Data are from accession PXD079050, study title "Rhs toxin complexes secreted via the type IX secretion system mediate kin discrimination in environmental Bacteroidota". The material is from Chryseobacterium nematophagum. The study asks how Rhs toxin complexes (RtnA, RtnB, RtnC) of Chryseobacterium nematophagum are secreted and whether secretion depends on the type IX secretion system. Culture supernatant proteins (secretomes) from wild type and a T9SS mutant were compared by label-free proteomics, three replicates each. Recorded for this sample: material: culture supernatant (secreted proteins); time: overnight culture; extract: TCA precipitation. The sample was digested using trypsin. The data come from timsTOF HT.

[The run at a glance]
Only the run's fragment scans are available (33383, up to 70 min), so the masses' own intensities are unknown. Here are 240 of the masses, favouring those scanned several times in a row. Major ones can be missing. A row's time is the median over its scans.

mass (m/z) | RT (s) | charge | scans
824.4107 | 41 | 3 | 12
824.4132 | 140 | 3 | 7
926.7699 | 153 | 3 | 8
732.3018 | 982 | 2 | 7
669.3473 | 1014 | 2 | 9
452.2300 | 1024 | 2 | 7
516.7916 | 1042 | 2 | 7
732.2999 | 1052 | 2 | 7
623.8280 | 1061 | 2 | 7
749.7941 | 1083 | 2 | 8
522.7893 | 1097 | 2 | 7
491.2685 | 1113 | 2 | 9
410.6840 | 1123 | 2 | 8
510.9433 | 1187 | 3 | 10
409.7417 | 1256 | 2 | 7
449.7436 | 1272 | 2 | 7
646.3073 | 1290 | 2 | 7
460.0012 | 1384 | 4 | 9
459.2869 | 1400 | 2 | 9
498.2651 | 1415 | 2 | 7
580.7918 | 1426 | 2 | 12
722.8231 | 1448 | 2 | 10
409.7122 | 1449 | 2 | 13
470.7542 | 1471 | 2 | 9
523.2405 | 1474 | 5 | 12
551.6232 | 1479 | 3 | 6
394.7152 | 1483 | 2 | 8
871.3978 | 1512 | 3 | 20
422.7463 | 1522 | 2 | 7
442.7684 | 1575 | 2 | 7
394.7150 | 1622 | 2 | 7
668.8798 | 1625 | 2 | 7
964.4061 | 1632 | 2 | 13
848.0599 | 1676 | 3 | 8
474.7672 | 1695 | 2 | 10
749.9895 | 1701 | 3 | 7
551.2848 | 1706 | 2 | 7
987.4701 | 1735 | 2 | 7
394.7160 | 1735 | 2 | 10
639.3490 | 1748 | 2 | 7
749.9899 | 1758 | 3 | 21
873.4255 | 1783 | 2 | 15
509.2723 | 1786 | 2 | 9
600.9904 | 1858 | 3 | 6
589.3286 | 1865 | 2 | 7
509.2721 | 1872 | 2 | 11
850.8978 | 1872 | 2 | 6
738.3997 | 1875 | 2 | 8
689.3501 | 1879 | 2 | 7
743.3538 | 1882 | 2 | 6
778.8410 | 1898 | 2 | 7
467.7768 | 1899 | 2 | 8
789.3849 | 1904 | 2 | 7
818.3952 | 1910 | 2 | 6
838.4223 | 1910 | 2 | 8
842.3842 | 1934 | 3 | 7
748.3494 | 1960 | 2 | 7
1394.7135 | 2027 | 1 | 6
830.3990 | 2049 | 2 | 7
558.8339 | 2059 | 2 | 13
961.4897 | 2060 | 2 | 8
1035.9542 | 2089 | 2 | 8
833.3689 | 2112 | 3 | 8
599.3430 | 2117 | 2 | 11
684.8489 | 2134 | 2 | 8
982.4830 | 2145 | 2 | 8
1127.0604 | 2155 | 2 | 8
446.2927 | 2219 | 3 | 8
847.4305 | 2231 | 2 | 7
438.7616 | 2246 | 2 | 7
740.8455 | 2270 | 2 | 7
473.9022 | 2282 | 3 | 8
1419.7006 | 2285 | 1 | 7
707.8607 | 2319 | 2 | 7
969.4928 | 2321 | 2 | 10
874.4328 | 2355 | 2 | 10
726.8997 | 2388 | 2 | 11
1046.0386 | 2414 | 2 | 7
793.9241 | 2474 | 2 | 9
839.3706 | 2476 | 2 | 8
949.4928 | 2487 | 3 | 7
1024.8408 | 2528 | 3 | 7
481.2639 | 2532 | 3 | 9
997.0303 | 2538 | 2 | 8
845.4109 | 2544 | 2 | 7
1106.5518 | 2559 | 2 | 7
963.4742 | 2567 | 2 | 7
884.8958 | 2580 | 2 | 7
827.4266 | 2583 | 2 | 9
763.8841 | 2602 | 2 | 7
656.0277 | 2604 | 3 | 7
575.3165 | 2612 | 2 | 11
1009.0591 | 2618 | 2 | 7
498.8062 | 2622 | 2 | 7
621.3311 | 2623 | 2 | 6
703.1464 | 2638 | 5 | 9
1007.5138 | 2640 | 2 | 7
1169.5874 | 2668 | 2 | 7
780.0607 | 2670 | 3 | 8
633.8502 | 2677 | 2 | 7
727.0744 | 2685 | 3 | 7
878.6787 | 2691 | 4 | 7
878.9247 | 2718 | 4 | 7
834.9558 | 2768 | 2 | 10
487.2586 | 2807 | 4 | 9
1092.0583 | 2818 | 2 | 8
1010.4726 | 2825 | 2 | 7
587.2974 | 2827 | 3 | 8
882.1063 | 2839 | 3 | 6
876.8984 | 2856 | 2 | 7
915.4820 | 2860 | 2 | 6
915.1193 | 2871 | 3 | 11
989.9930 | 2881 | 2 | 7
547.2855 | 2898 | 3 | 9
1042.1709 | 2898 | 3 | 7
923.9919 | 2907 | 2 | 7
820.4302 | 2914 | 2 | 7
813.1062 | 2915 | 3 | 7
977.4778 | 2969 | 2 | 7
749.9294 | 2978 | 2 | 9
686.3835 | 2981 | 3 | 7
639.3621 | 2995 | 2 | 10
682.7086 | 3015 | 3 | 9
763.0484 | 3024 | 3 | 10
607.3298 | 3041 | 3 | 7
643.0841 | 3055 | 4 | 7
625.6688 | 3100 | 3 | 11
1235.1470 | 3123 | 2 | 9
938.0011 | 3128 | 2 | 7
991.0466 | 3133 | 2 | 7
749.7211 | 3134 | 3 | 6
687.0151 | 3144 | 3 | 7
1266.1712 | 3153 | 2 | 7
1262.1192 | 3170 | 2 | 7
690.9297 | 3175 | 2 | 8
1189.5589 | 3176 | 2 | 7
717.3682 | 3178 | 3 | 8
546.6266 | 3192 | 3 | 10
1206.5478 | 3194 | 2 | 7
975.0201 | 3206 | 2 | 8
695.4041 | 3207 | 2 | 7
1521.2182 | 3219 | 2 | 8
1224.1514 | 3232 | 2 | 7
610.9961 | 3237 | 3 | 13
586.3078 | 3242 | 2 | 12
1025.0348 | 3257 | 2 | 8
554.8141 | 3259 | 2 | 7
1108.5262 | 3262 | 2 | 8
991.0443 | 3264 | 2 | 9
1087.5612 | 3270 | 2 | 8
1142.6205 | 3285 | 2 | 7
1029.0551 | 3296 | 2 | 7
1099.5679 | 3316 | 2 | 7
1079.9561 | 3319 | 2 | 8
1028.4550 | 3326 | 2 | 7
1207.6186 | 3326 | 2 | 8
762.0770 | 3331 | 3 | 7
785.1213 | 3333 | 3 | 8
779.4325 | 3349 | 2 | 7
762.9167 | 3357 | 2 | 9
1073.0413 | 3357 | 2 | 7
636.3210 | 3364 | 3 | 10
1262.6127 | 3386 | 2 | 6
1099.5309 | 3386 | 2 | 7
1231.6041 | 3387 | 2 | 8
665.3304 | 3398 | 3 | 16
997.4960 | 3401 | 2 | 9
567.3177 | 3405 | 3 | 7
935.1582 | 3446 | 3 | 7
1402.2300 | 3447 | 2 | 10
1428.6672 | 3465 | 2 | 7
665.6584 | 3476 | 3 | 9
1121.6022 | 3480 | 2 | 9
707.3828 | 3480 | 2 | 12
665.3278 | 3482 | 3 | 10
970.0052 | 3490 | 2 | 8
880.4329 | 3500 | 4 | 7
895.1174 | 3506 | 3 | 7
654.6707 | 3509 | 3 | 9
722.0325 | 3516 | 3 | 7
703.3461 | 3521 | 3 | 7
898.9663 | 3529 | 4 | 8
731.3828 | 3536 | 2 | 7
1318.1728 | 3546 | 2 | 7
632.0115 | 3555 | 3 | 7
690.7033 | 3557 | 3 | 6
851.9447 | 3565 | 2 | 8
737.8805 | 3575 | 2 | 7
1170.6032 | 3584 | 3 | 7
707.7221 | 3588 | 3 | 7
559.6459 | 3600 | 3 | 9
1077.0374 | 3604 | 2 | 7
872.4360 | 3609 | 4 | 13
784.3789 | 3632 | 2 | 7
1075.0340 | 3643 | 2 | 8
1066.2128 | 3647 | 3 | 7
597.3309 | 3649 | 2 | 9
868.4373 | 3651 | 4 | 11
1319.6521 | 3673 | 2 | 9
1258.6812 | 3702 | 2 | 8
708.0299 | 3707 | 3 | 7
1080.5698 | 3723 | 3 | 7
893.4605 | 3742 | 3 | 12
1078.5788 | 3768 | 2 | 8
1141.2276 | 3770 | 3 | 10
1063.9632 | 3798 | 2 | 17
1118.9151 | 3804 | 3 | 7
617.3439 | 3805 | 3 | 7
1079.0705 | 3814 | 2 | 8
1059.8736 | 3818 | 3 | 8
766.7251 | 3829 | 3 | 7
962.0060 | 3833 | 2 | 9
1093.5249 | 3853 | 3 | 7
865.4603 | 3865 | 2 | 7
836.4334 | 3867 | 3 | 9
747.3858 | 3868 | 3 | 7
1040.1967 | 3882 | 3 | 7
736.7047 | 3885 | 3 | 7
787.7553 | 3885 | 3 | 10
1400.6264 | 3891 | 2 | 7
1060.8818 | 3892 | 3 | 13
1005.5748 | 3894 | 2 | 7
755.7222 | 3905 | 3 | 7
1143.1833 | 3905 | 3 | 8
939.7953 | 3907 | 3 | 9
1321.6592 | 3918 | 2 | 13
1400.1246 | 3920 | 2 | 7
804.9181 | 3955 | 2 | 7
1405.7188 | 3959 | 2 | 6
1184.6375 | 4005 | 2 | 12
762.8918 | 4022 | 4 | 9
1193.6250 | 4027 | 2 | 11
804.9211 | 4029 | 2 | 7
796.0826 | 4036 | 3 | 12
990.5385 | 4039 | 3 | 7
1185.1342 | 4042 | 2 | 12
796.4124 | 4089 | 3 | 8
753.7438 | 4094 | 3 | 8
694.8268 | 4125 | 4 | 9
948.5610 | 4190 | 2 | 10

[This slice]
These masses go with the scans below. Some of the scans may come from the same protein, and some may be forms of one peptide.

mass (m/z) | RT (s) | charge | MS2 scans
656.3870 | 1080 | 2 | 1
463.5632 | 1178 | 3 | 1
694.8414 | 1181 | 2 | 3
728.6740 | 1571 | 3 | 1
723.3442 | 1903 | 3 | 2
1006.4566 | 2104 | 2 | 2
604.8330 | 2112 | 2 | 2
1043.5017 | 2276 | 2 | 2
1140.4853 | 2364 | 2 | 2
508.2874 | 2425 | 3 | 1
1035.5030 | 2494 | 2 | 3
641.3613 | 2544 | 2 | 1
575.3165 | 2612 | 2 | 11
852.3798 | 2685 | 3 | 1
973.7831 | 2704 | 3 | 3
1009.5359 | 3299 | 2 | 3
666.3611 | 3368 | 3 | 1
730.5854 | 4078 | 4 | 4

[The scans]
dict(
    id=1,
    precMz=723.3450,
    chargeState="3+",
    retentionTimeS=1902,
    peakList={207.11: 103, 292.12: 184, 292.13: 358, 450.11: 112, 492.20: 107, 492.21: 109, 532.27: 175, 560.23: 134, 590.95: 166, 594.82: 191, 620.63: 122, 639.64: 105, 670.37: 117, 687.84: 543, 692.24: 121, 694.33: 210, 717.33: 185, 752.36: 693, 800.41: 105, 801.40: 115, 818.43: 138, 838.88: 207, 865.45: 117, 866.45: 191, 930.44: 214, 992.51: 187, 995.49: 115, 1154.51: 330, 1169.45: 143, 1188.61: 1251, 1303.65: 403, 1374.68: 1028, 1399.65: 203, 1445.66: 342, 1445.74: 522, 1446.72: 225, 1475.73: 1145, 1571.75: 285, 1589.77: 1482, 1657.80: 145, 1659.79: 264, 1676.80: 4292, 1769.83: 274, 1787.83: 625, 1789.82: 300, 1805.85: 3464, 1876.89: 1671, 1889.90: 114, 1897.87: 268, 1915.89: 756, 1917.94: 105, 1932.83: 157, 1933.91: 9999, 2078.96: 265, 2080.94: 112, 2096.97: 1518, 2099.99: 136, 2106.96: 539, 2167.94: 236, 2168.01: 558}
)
Possible sequences:
#1 AYGAESNTADLQEMNIERR - 99%
From: NAD(P)-dependent alcohol dehydrogenase (D1632_17115, A0A3M7L7U6)
Peak labels: 207.11: a2, 292.13: b3, 492.21: b5, 670.37: y5-NH3, 687.84: y11^2, 717.33: p-H2O^3, 818.43: y6, 930.44: y7-NH3, 1188.61: y9, 1303.65: y10, 1374.68: y11, 1475.73: y12, 1571.75: y13-H2O, 1589.77: y13, 1659.79: y14-NH3, 1676.80: y14, 1787.83: y15-H2O, 1805.85: y15, 1876.89: y16, 1915.89: y17-H2O, 1933.91: y17, 2078.96: y18-H2O, 2096.97: y18, 2168.01: p

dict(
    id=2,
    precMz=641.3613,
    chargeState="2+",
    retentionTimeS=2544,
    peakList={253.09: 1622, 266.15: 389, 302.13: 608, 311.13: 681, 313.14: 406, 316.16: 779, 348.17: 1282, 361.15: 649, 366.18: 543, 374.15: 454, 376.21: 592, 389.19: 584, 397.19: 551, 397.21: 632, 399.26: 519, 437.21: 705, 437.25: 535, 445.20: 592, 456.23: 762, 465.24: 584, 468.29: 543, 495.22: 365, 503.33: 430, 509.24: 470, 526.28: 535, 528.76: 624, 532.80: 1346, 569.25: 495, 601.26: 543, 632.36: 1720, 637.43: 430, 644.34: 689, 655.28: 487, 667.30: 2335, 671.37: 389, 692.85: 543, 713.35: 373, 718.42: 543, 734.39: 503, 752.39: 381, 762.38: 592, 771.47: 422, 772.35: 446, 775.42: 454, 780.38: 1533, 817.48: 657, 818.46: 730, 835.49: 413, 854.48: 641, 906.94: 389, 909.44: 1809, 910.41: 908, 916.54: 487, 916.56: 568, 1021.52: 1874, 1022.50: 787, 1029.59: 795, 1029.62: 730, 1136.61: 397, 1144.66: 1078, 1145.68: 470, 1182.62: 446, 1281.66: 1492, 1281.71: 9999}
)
Possible sequences:
#1 HN[Deamidated]IVSDIELIK - 99%
From: NAD(P)-dependent alcohol dehydrogenase (D1632_17115, A0A3M7L7U6)
Peak labels: 253.09: b2, 348.17: b3-H2O, 366.18: b3, 465.24: b4, 632.36: p-H2O^2, 667.30: b6, 752.39: a7, 762.38: b7-H2O, 780.38: b7, 817.48: y7, 909.44: b8, 916.54: y8, 1022.50: b9, 1029.62: y9, 1144.66: y10

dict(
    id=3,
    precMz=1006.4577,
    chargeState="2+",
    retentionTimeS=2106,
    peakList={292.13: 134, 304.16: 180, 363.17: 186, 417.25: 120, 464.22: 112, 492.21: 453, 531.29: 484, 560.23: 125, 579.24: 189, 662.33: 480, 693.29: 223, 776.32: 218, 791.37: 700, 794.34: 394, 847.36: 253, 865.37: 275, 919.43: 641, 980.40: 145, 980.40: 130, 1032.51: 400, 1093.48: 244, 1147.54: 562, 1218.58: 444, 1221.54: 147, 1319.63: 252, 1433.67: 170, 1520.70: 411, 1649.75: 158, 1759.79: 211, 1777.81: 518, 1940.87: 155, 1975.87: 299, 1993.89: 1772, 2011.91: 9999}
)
Against scan 1, this peptide measures about 156.11 Da lighter. The peaks in common include that scan's b3 and b5. Shifted by that mass: scan 1's y6 to 662.33 (y5 here), y9 to 1032.51 (y8 here), y10 to 1147.54 (y9 here), y11 to 1218.58 (y10 here), y12 to 1319.63 (y11 here).
Possible sequences:
#1 AYGAESNTADLQEMNIER - 99%
From: NAD(P)-dependent alcohol dehydrogenase (D1632_17115, A0A3M7L7U6)
Peak labels: 292.13: b3, 304.16: y2, 363.17: b4, 417.25: y3, 464.22: a5, 492.21: b5, 531.29: y4, 579.24: b6, 662.33: y5, 693.29: b7, 776.32: b8-H2O, 791.37: y6, 794.34: b8, 847.36: b9-H2O, 865.37: b9, 919.43: y7, 980.40: b10, 1032.51: y8, 1093.48: b11, 1147.54: y9, 1218.58: y10, 1221.54: b12, 1319.63: y11, 1433.67: y12, 1520.70: y13, 1649.75: y14, 1759.79: y16-H2O, 1777.81: y16, 1940.87: y17, 2011.91: p

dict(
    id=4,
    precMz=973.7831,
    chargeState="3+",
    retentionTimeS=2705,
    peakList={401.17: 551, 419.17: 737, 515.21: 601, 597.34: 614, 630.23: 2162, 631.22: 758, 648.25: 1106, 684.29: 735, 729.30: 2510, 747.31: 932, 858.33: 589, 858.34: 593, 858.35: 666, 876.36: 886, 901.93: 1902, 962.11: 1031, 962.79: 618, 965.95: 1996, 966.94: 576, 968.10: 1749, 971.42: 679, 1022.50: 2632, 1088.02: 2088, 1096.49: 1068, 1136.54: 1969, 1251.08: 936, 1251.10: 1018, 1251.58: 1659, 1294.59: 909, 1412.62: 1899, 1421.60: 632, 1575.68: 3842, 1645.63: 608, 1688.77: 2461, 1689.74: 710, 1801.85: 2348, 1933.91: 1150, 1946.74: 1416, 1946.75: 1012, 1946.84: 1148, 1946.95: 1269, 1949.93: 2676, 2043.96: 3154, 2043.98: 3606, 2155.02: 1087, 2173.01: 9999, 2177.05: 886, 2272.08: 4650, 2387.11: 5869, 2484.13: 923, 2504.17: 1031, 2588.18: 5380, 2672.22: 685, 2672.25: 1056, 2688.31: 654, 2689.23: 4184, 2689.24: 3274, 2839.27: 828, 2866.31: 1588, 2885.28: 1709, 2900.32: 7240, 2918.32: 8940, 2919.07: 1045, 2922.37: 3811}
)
Possible sequences:
#1 ETTSNDVEIEILYC[Carbamidomethyl]GVC[Carbamidomethyl]HSDLHTAR - 99%
From: NAD(P)-dependent alcohol dehydrogenase (D1632_17115, A0A3M7L7U6)
Peak labels: 401.17: b4-H2O, 419.17: b4, 515.21: b5-H2O, 597.34: y5, 630.23: b6-H2O, 631.22: b6-NH3, 648.25: b6, 729.30: b7-H2O, 747.31: b7, 858.35: b8-H2O, 876.36: b8, 965.95: y16^2, 968.10: p-NH3^3, 971.42: b9-H2O, 1022.50: y17^2, 1096.49: y9, 1136.54: y19^2, 1251.08: y21^2, 1251.58: y21^2 iso1, 1294.59: y22^2, 1412.62: y12, 1575.68: y13, 1688.77: y14, 1801.85: y15, 2043.98: y17, 2155.02: y18-H2O, 2173.01: y18, 2272.08: y19, 2387.11: y20, 2484.13: y21-NH3, 2588.18: y22, 2672.22: y23-NH3, 2689.24: y23

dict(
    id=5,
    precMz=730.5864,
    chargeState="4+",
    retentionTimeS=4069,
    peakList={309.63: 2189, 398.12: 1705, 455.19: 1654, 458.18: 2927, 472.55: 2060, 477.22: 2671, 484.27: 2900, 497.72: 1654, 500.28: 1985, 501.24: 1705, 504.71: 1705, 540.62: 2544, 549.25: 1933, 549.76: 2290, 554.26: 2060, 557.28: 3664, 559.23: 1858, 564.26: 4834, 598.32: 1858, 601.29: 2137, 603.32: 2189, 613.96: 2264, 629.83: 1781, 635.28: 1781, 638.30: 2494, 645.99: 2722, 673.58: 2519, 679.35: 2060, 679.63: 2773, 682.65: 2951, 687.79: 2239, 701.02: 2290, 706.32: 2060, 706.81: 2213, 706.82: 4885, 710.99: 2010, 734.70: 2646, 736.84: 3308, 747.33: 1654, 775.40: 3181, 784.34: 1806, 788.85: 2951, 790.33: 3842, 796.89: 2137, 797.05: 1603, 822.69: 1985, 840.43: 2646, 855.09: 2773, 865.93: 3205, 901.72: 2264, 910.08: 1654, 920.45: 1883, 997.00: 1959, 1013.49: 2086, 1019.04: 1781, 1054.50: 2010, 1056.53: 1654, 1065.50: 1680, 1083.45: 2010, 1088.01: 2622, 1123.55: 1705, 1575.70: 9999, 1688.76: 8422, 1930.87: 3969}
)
The same neutral mass as scan 4, at another charge, but 23 min later. Shared peaks include scan 4's b7, y13 and y14.
Possible sequences:
#1 ETTSNDVEIEILYC[Carbamidomethyl]GVC[Carbamidomethyl]HSDLHTAR - 90%
From: NAD(P)-dependent alcohol dehydrogenase (D1632_17115, A0A3M7L7U6)
Peak labels: 484.27: y4, 601.29: y15^3, 706.81: y12^2, 747.33: b7, 1013.49: y17-H2O^2, 1575.70: y13, 1688.76: y14, 1930.87: y16

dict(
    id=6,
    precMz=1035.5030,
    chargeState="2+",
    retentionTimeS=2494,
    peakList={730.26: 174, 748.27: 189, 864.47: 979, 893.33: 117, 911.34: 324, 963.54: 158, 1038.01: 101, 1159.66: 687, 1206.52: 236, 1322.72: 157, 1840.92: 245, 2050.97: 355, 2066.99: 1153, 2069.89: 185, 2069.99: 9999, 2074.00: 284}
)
Possible sequences:
#1 NDWGGSMYPVVPGHEIVGR - 90%
From: NAD(P)-dependent alcohol dehydrogenase (D1632_17115, A0A3M7L7U6)
Peak labels: 730.26: b7-H2O, 748.27: b7, 864.47: y8, 893.33: b8-H2O, 911.34: b8, 963.54: y9, 1159.66: y11, 1206.52: b11, 1322.72: y12, 1840.92: y17, 2069.99: p

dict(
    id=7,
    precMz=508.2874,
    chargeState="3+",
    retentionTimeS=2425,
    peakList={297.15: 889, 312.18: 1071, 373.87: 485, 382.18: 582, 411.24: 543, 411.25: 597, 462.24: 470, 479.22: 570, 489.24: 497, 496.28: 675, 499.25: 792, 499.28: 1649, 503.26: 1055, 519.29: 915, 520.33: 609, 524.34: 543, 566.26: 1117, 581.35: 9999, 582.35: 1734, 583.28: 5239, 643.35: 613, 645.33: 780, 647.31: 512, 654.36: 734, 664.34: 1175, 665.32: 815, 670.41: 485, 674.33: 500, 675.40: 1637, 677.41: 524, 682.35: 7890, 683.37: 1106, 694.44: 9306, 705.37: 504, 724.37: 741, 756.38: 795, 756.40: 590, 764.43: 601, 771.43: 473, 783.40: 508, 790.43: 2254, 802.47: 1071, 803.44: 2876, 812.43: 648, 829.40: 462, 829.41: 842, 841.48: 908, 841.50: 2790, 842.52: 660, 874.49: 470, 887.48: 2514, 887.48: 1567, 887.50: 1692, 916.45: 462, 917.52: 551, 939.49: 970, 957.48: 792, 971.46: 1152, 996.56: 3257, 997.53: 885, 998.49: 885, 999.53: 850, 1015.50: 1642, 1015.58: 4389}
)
Possible sequences:
#1 DAKPGNVFLGLVHR - 99%
From: RluA family pseudouridine synthase (D1631_04440, A0A3M7TF22)
Peak labels: 312.18: y2, 411.25: y3, 519.29: y9-NH3^2, 566.26: b6-NH3, 581.35: y5, 583.28: b6, 654.36: a7, 664.34: b7-H2O, 665.32: b7-NH3, 677.41: y6-NH3, 682.35: b7, 694.44: y6, 829.41: b8, 841.50: y7, 999.53: b10

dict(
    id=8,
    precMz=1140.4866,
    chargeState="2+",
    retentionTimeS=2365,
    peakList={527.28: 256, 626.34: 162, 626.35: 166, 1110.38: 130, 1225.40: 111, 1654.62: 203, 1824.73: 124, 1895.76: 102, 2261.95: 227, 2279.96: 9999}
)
Possible sequences:
#1 VGDLAAVGC[Carbamidomethyl]LVDSC[Carbamidomethyl]GHC[Carbamidomethyl]DSC[Carbamidomethyl]K - 90%
From: NAD(P)-dependent alcohol dehydrogenase (D1632_17115, A0A3M7L7U6)
Peak labels: 527.28: b6, 626.35: b7, 1110.38: y9, 1225.40: y10, 1654.62: y14, 1824.73: y16, 1895.76: y17, 2279.96: p

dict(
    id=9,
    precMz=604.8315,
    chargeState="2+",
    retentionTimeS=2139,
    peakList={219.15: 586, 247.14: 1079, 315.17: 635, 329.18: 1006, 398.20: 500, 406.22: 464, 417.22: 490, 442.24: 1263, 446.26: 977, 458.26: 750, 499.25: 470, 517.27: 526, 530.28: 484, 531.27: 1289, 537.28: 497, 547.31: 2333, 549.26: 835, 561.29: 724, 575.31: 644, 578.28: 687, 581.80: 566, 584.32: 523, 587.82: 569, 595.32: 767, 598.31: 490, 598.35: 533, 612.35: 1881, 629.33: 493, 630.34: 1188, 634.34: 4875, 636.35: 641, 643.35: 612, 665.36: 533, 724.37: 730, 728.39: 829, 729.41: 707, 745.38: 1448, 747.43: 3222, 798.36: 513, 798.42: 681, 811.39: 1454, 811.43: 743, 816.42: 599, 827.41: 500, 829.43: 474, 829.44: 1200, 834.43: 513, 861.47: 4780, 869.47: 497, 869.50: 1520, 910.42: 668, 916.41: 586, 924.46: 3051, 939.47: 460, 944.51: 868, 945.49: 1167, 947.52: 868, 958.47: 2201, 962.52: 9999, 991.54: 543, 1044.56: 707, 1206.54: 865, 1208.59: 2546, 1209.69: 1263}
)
Possible sequences:
#1 FVTNLSTIDAK - 99%
From: T9SS C-terminal target domain-containing protein (D1632_18005, A0A3M7L8A7)
Peak labels: 219.15: a2, 247.14: b2, 315.17: y3-H2O, 446.26: y4, 530.28: y5-NH3, 547.31: y5, 575.31: b5, 634.34: y6, 729.41: y7-H2O, 745.38: b7-H2O, 747.43: y7, 861.47: y8, 944.51: y9-H2O, 945.49: y9-NH3, 962.52: y9, 1044.56: y10-NH3

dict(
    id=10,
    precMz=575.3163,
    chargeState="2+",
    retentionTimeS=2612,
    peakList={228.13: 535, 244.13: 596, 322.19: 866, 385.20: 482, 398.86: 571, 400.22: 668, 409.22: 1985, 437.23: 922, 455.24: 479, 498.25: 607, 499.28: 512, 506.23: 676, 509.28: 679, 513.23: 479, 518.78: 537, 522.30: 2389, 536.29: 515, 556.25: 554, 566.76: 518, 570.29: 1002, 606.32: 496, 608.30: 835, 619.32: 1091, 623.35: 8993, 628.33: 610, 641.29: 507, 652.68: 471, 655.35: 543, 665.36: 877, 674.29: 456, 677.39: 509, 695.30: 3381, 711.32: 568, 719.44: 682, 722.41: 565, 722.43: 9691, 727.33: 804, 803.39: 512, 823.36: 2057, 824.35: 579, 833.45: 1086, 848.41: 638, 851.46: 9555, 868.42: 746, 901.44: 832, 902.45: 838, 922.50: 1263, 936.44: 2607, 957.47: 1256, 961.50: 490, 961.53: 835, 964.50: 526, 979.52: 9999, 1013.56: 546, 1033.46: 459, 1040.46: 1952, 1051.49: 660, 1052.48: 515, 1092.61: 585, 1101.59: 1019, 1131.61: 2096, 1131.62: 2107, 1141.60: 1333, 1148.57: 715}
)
Possible sequences:
#1 GLGAEVTLFSR - 99%
From: NAD(P)-dependent alcohol dehydrogenase (D1632_17115, A0A3M7L7U6)
Peak labels: 228.13: b3, 409.22: y3, 509.28: b6-H2O, 522.30: y4, 606.32: y5-NH3, 623.35: y5, 628.33: b7, 722.43: y6, 833.45: y7-H2O, 851.46: y7, 922.50: y8, 961.50: y9-H2O, 979.52: y9, 1092.61: y10

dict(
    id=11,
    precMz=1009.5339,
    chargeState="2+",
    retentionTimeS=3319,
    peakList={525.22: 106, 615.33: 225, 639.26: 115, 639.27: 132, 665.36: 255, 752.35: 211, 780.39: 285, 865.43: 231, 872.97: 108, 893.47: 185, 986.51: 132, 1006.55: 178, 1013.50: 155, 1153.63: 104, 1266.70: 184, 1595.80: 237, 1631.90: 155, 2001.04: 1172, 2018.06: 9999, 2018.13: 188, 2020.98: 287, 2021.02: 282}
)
Possible sequences:
#1 C[Carbamidomethyl]LNHNILFLIDNQLYK - 90%
From: Uncharacterized protein (D1632_10245, A0A3M7LCL7)
Peak labels: 525.22: b4, 639.27: b5, 665.36: y5, 752.35: b6, 780.39: y6, 865.43: b7, 872.97: y14^2, 893.47: y7, 1006.55: y8, 1153.63: y9, 1266.70: y10, 1595.80: b13, 2018.06: p

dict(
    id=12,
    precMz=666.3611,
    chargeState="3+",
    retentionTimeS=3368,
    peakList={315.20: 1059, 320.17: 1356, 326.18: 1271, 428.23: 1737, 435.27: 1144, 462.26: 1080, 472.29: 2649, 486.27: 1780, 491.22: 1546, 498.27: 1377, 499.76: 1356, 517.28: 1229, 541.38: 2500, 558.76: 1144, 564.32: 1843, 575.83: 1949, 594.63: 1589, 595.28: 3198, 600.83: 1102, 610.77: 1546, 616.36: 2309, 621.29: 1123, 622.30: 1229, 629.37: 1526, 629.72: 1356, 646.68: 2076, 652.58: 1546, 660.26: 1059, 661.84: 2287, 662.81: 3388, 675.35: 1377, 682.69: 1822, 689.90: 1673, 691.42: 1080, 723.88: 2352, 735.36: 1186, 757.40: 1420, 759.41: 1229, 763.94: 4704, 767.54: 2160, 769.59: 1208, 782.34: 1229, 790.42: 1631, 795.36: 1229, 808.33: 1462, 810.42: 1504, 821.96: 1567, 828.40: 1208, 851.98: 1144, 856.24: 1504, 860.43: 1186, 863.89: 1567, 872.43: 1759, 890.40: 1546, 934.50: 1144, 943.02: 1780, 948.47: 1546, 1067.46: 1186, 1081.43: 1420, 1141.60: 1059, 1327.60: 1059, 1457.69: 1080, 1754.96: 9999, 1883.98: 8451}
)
Possible sequences:
#1 IENDFYREYLLLIPAK - 99%
From: Uncharacterized protein (D1632_10245, A0A3M7LCL7)
Peak labels: 315.20: y3, 541.38: y5, 689.90: y11^2, 767.54: y7, 782.34: b6, 1067.46: b8, 1754.96: y14, 1883.98: y15

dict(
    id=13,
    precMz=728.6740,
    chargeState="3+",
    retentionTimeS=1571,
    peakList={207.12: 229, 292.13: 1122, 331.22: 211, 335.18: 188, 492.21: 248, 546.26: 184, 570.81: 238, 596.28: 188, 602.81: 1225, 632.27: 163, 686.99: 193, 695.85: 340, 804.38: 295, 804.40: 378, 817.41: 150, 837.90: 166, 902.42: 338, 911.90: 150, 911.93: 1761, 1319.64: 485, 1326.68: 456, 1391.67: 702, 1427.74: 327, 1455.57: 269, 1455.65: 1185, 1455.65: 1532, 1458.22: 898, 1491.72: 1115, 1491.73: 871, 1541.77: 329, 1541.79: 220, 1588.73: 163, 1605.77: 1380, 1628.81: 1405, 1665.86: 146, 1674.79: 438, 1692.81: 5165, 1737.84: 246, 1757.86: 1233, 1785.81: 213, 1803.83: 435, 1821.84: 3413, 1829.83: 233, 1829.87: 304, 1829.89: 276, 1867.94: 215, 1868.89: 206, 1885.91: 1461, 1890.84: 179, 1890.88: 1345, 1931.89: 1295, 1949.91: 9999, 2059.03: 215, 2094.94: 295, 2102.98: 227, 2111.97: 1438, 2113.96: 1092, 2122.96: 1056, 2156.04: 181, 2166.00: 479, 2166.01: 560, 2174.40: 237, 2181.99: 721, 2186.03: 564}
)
Compared with scan 1, this peptide measures about 15.99 Da heavier. Recurring here: scan 1's b3 and b5. Shifted by that mass, divided by the ion's charge: scan 1's y10 to 1319.64, y11^2 to 695.85, y12 to 1491.72, y13 to 1605.77, y14 to 1692.81.
Possible sequences:
#1 AYGAESNTADLQEM[Oxidation]NIERR - 99%
From: NAD(P)-dependent alcohol dehydrogenase (D1632_17115, A0A3M7L7U6)
Peak labels: 207.12: a2, 292.13: b3, 331.22: y2, 492.21: b5, 546.26: y8^2, 570.81: y9-CH4SO^2, 602.81: y9^2, 695.85: y11^2, 817.41: y6-NH3, 837.90: y14-H2O^2, 902.42: y15-H2O^2, 1319.64: y10, 1326.68: y11-CH4SO, 1491.72: y12, 1541.77: y13-CH4SO, 1588.73: y13-NH3, 1605.77: y13, 1628.81: y14-CH4SO, 1674.79: y14-H2O, 1692.81: y14, 1757.86: y15-CH4SO, 1803.83: y15-H2O, 1821.84: y15, 1885.91: y17-CH4SO, 1931.89: y17-H2O, 1949.91: y17, 2094.94: y18-H2O

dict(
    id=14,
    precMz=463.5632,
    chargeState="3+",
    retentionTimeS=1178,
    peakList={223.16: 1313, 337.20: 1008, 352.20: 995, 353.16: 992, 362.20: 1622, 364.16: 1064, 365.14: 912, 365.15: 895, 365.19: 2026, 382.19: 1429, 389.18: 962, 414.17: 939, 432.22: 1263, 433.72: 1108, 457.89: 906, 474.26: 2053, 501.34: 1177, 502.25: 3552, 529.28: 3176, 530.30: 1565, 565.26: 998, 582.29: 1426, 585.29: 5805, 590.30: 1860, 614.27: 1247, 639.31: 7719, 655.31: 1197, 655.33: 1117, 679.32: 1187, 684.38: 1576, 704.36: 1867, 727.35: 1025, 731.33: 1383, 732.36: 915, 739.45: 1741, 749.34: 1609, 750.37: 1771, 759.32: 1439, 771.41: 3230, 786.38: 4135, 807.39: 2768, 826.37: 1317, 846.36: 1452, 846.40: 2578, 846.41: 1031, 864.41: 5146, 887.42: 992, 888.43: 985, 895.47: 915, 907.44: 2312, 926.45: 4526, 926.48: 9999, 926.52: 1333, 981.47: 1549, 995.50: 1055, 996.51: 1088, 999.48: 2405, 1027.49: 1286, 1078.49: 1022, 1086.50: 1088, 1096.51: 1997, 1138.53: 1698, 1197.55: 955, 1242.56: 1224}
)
Possible sequences:
#1 HIGGHTFGGYSQK - 99%
From: NAD(P)-dependent alcohol dehydrogenase (D1632_17115, A0A3M7L7U6)
Peak labels: 223.16: a2, 337.20: a4, 362.20: y3, 365.14: int(GGYS), 365.19: b4, 474.26: a5, 502.25: b5, 565.26: y5-NH3, 582.29: y5, 585.29: b6-H2O, 639.31: y6, 732.36: b7-H2O, 750.37: b7, 786.38: y7, 807.39: b8, 846.40: b9-H2O, 864.41: b9, 887.42: y8, 999.48: a10, 1027.49: b10, 1096.51: b11-H2O, 1138.53: y11, 1242.56: b12

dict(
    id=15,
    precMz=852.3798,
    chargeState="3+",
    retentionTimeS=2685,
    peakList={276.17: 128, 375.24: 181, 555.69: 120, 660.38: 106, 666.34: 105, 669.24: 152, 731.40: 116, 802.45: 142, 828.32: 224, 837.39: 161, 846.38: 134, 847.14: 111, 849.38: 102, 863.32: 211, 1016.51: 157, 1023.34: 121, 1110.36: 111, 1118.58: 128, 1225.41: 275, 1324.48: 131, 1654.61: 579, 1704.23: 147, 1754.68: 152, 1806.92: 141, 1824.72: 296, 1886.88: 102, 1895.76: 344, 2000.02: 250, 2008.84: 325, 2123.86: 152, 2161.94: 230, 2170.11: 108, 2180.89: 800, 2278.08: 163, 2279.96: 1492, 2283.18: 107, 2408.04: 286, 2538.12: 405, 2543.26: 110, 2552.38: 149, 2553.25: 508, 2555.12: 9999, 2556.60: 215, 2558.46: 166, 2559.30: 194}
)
Compared with scan 8, the neutral mass is about 275.16 Da heavier. The peaks in common include scan 8's y9, y10, y14, y16 and y17. Shifted by that mass: scan 8's b6 to 802.45 (b8 here).
Possible sequences:
#1 FKVGDLAAVGC[Carbamidomethyl]LVDSC[Carbamidomethyl]GHC[Carbamidomethyl]DSC[Carbamidomethyl]K - 99%
From: NAD(P)-dependent alcohol dehydrogenase (D1632_17115, A0A3M7L7U6)
Peak labels: 276.17: b2, 375.24: b3, 555.69: y9^2, 660.38: b6, 669.24: y5, 731.40: b7, 802.45: b8, 846.38: p-H2O^3, 863.32: y7, 1023.34: y8, 1110.36: y9, 1118.58: b11, 1225.41: y10, 1324.48: y11, 1654.61: y14, 1824.72: y16, 1886.88: b18, 1895.76: y17, 2008.84: y18, 2123.86: y19, 2161.94: b20, 2180.89: y20, 2279.96: y21, 2408.04: y22, 2555.12: p

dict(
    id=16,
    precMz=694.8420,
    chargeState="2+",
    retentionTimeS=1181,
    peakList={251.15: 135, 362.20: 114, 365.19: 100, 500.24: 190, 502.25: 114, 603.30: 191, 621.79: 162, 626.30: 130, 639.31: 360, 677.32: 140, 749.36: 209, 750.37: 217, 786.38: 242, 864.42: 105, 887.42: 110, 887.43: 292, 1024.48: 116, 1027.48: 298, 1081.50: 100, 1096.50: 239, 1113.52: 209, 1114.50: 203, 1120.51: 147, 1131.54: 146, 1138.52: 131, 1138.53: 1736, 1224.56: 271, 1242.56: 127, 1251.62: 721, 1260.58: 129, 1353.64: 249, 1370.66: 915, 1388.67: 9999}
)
Same neutral mass as scan 14, at another charge and at about the same time. The peaks in common include scan 14's b9, b10, b12, y3, y6, y7, y8 and y11.
Possible sequences:
#1 HIGGHTFGGYSQK - 99%
From: NAD(P)-dependent alcohol dehydrogenase (D1632_17115, A0A3M7L7U6)
Peak labels: 251.15: b2, 362.20: y3, 365.19: b4, 502.25: b5, 603.30: b6, 621.79: b12^2, 626.30: y12^2, 639.31: y6, 750.37: b7, 786.38: y7, 864.42: b9, 887.42: y8, 1024.48: y9, 1027.48: b10, 1081.50: y10, 1096.50: b11-H2O, 1114.50: b11, 1120.51: y11-H2O, 1138.53: y11, 1224.56: b12-H2O, 1242.56: b12, 1251.62: y12, 1388.67: p

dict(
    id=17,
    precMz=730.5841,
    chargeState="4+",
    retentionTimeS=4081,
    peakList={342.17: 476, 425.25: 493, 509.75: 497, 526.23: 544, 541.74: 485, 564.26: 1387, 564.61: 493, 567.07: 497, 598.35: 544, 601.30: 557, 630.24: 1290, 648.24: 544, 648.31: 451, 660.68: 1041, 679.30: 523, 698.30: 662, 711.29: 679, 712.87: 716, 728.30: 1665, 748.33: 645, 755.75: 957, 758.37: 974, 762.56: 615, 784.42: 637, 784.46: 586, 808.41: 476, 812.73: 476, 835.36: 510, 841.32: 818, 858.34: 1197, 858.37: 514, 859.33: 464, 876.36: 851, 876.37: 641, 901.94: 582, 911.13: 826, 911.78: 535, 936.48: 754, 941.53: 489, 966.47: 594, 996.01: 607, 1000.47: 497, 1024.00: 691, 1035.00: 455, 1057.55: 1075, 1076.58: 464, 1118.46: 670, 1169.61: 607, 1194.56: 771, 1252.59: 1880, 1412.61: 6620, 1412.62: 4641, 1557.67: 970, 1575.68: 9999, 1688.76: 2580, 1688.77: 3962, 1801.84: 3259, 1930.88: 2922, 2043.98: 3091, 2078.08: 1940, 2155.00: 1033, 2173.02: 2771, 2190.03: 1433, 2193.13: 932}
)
The same precursor as scan 5 and at about the same time. Shared peaks include scan 5's y13, y14 and y16.
Possible sequences:
#1 ETTSNDVEIEILYC[Carbamidomethyl]GVC[Carbamidomethyl]HSDLHTAR - 90%
From: NAD(P)-dependent alcohol dehydrogenase (D1632_17115, A0A3M7L7U6)
Peak labels: 630.24: b6-H2O, 648.24: b6, 698.30: y12-NH3^2, 858.34: b8-H2O, 859.33: b8-NH3, 876.36: b8, 936.48: y8, 1252.59: y11, 1412.61: y12, 1557.67: y13-H2O, 1575.68: y13, 1688.76: y14, 1801.84: y15, 1930.88: y16, 2043.98: y17, 2155.00: y18-H2O, 2173.02: y18

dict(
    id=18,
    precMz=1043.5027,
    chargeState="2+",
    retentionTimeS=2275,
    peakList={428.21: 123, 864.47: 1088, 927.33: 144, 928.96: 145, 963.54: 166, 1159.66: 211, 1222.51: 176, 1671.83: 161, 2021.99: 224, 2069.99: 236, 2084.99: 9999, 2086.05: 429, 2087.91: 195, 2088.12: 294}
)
Relative to scan 6, this peptide measures about 16.00 Da heavier. The peaks in common include that scan's y8, y9 and y11. Moved by the same mass: that scan's b8 to 927.33, b11 to 1222.51.
Possible sequences:
#1 NDWGGSM[Oxidation]YPVVPGHEIVGR - 60%
From: NAD(P)-dependent alcohol dehydrogenase (D1632_17115, A0A3M7L7U6), if the peptide is right
Peak labels: 864.47: y8, 927.33: b8, 928.96: y17^2, 963.54: y9, 1159.66: y11, 1222.51: b11

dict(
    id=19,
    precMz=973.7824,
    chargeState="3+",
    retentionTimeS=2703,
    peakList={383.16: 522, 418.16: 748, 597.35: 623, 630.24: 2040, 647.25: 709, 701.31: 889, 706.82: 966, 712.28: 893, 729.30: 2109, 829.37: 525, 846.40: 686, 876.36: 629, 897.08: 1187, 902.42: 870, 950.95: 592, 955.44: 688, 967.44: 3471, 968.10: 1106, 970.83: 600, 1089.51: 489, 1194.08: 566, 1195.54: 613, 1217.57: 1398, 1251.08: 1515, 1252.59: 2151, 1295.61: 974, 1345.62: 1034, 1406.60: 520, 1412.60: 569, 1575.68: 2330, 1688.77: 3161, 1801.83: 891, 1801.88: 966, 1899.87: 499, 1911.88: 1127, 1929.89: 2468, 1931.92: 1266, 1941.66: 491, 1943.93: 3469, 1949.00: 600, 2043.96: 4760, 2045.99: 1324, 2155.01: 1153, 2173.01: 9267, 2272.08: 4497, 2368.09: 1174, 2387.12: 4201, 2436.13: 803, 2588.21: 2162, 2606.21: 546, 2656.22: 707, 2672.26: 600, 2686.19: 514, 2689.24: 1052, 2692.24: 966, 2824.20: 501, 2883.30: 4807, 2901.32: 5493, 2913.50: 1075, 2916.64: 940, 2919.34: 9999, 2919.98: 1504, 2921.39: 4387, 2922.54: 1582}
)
Same precursor as scan 4 and at about the same time. Shared peaks include that scan's y15, y17, y18, y19, y20, y21^2, y22 and y23.
Possible sequences:
#1 ETTSNDVEIEILYC[Carbamidomethyl]GVC[Carbamidomethyl]HSDLHTAR - 99%
From: NAD(P)-dependent alcohol dehydrogenase (D1632_17115, A0A3M7L7U6)
Peak labels: 597.35: y5, 630.24: b6-H2O, 706.82: y12^2, 729.30: b7-H2O, 876.36: b8, 897.08: y23^3, 968.10: p-NH3^3, 1194.08: y20^2, 1195.54: y10, 1251.08: y21^2, 1252.59: y11, 1412.60: y12, 1575.68: y13, 1688.77: y14, 1801.83: y15, 2043.96: y17, 2155.01: y18-H2O, 2173.01: y18, 2272.08: y19, 2387.12: y20, 2588.21: y22, 2672.26: y23-NH3, 2689.24: y23, 2919.34: p

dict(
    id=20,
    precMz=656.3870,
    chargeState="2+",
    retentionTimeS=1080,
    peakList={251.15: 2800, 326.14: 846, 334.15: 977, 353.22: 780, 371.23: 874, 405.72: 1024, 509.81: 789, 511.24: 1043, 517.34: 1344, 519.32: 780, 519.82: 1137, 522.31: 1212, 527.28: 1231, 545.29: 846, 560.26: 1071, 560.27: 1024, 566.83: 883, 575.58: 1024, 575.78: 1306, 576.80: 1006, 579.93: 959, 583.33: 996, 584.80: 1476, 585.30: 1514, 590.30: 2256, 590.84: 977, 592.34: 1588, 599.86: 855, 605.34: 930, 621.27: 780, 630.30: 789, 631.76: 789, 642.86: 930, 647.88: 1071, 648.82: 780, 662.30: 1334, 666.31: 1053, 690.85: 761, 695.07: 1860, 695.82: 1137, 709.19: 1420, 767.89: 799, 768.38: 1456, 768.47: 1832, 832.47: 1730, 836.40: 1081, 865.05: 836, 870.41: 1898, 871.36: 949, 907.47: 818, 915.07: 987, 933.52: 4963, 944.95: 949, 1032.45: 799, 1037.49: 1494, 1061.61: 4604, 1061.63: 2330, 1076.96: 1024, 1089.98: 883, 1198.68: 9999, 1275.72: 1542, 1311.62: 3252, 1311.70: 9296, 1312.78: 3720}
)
Possible sequences:
#1 IHKTDSIKLEK - 99%
From: Uncharacterized protein (D1632_10245, A0A3M7LCL7)
Peak labels: 251.15: b2, 371.23: y3-H2O, 509.81: b9-H2O^2, 517.34: y4, 522.31: y9-H2O^2, 583.33: b10^2, 590.84: y10-H2O^2, 933.52: y8, 1061.63: y9, 1198.68: y10

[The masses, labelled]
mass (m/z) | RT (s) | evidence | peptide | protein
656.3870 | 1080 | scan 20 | IHKTDSIKLEK | Uncharacterized protein (A0A3M7LCL7)
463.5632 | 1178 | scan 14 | HIGGHTFGGYSQK | NAD(P)-dependent alcohol dehydrogenase (A0A3M7L7U6)
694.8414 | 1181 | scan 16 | HIGGHTFGGYSQK | NAD(P)-dependent alcohol dehydrogenase (A0A3M7L7U6)
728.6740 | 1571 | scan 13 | AYGAESNTADLQEM[Oxidation]NIERR | NAD(P)-dependent alcohol dehydrogenase (A0A3M7L7U6)
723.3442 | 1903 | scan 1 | AYGAESNTADLQEMNIERR | NAD(P)-dependent alcohol dehydrogenase (A0A3M7L7U6)
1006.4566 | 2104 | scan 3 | AYGAESNTADLQEMNIER | NAD(P)-dependent alcohol dehydrogenase (A0A3M7L7U6)
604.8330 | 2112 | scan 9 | FVTNLSTIDAK | T9SS C-terminal target domain-containing protein (A0A3M7L8A7)
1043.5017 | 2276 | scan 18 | NDWGGSM[Oxidation]YPVVPGHEIVGR (uncertain) | NAD(P)-dependent alcohol dehydrogenase (A0A3M7L7U6), if the peptide is right
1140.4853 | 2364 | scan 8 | VGDLAAVGC[Carbamidomethyl]LVDSC[Carbamidomethyl]GHC[Carbamidomethyl]DSC[Carbamidomethyl]K | NAD(P)-dependent alcohol dehydrogenase (A0A3M7L7U6)
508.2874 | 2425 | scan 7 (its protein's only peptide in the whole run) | DAKPGNVFLGLVHR | RluA family pseudouridine synthase (A0A3M7TF22) (rests on one peptide)
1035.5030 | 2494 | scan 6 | NDWGGSMYPVVPGHEIVGR | NAD(P)-dependent alcohol dehydrogenase (A0A3M7L7U6)
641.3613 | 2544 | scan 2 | HN[Deamidated]IVSDIELIK | NAD(P)-dependent alcohol dehydrogenase (A0A3M7L7U6)
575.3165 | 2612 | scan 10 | GLGAEVTLFSR | NAD(P)-dependent alcohol dehydrogenase (A0A3M7L7U6)
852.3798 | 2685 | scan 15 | FKVGDLAAVGC[Carbamidomethyl]LVDSC[Carbamidomethyl]GHC[Carbamidomethyl]DSC[Carbamidomethyl]K | NAD(P)-dependent alcohol dehydrogenase (A0A3M7L7U6)
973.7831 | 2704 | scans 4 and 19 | ETTSNDVEIEILYC[Carbamidomethyl]GVC[Carbamidomethyl]HSDLHTAR | NAD(P)-dependent alcohol dehydrogenase (A0A3M7L7U6)
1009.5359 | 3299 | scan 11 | C[Carbamidomethyl]LNHNILFLIDNQLYK | Uncharacterized protein (A0A3M7LCL7)
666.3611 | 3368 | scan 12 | IENDFYREYLLLIPAK | Uncharacterized protein (A0A3M7LCL7)
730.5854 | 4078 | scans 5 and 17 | ETTSNDVEIEILYC[Carbamidomethyl]GVC[Carbamidomethyl]HSDLHTAR | NAD(P)-dependent alcohol dehydrogenase (A0A3M7L7U6)

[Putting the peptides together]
- Scans 1, 2, 3, 4, 5, 6, 8, 10, 13, 14, 15, 16, 17 and 19: 9 peptides of NAD(P)-dependent alcohol dehydrogenase (D1632_17115, A0A3M7L7U6). These scans cover residues 8-70, 81-103, 124-136, 199-209 and 314-324 of its 351 residues. Scan 18 may belong here too.
- Scans 11, 12 and 20: 3 peptides of Uncharacterized protein (D1632_10245, A0A3M7LCL7). These scans cover residues 13-39 and 81-96 of its 102 residues.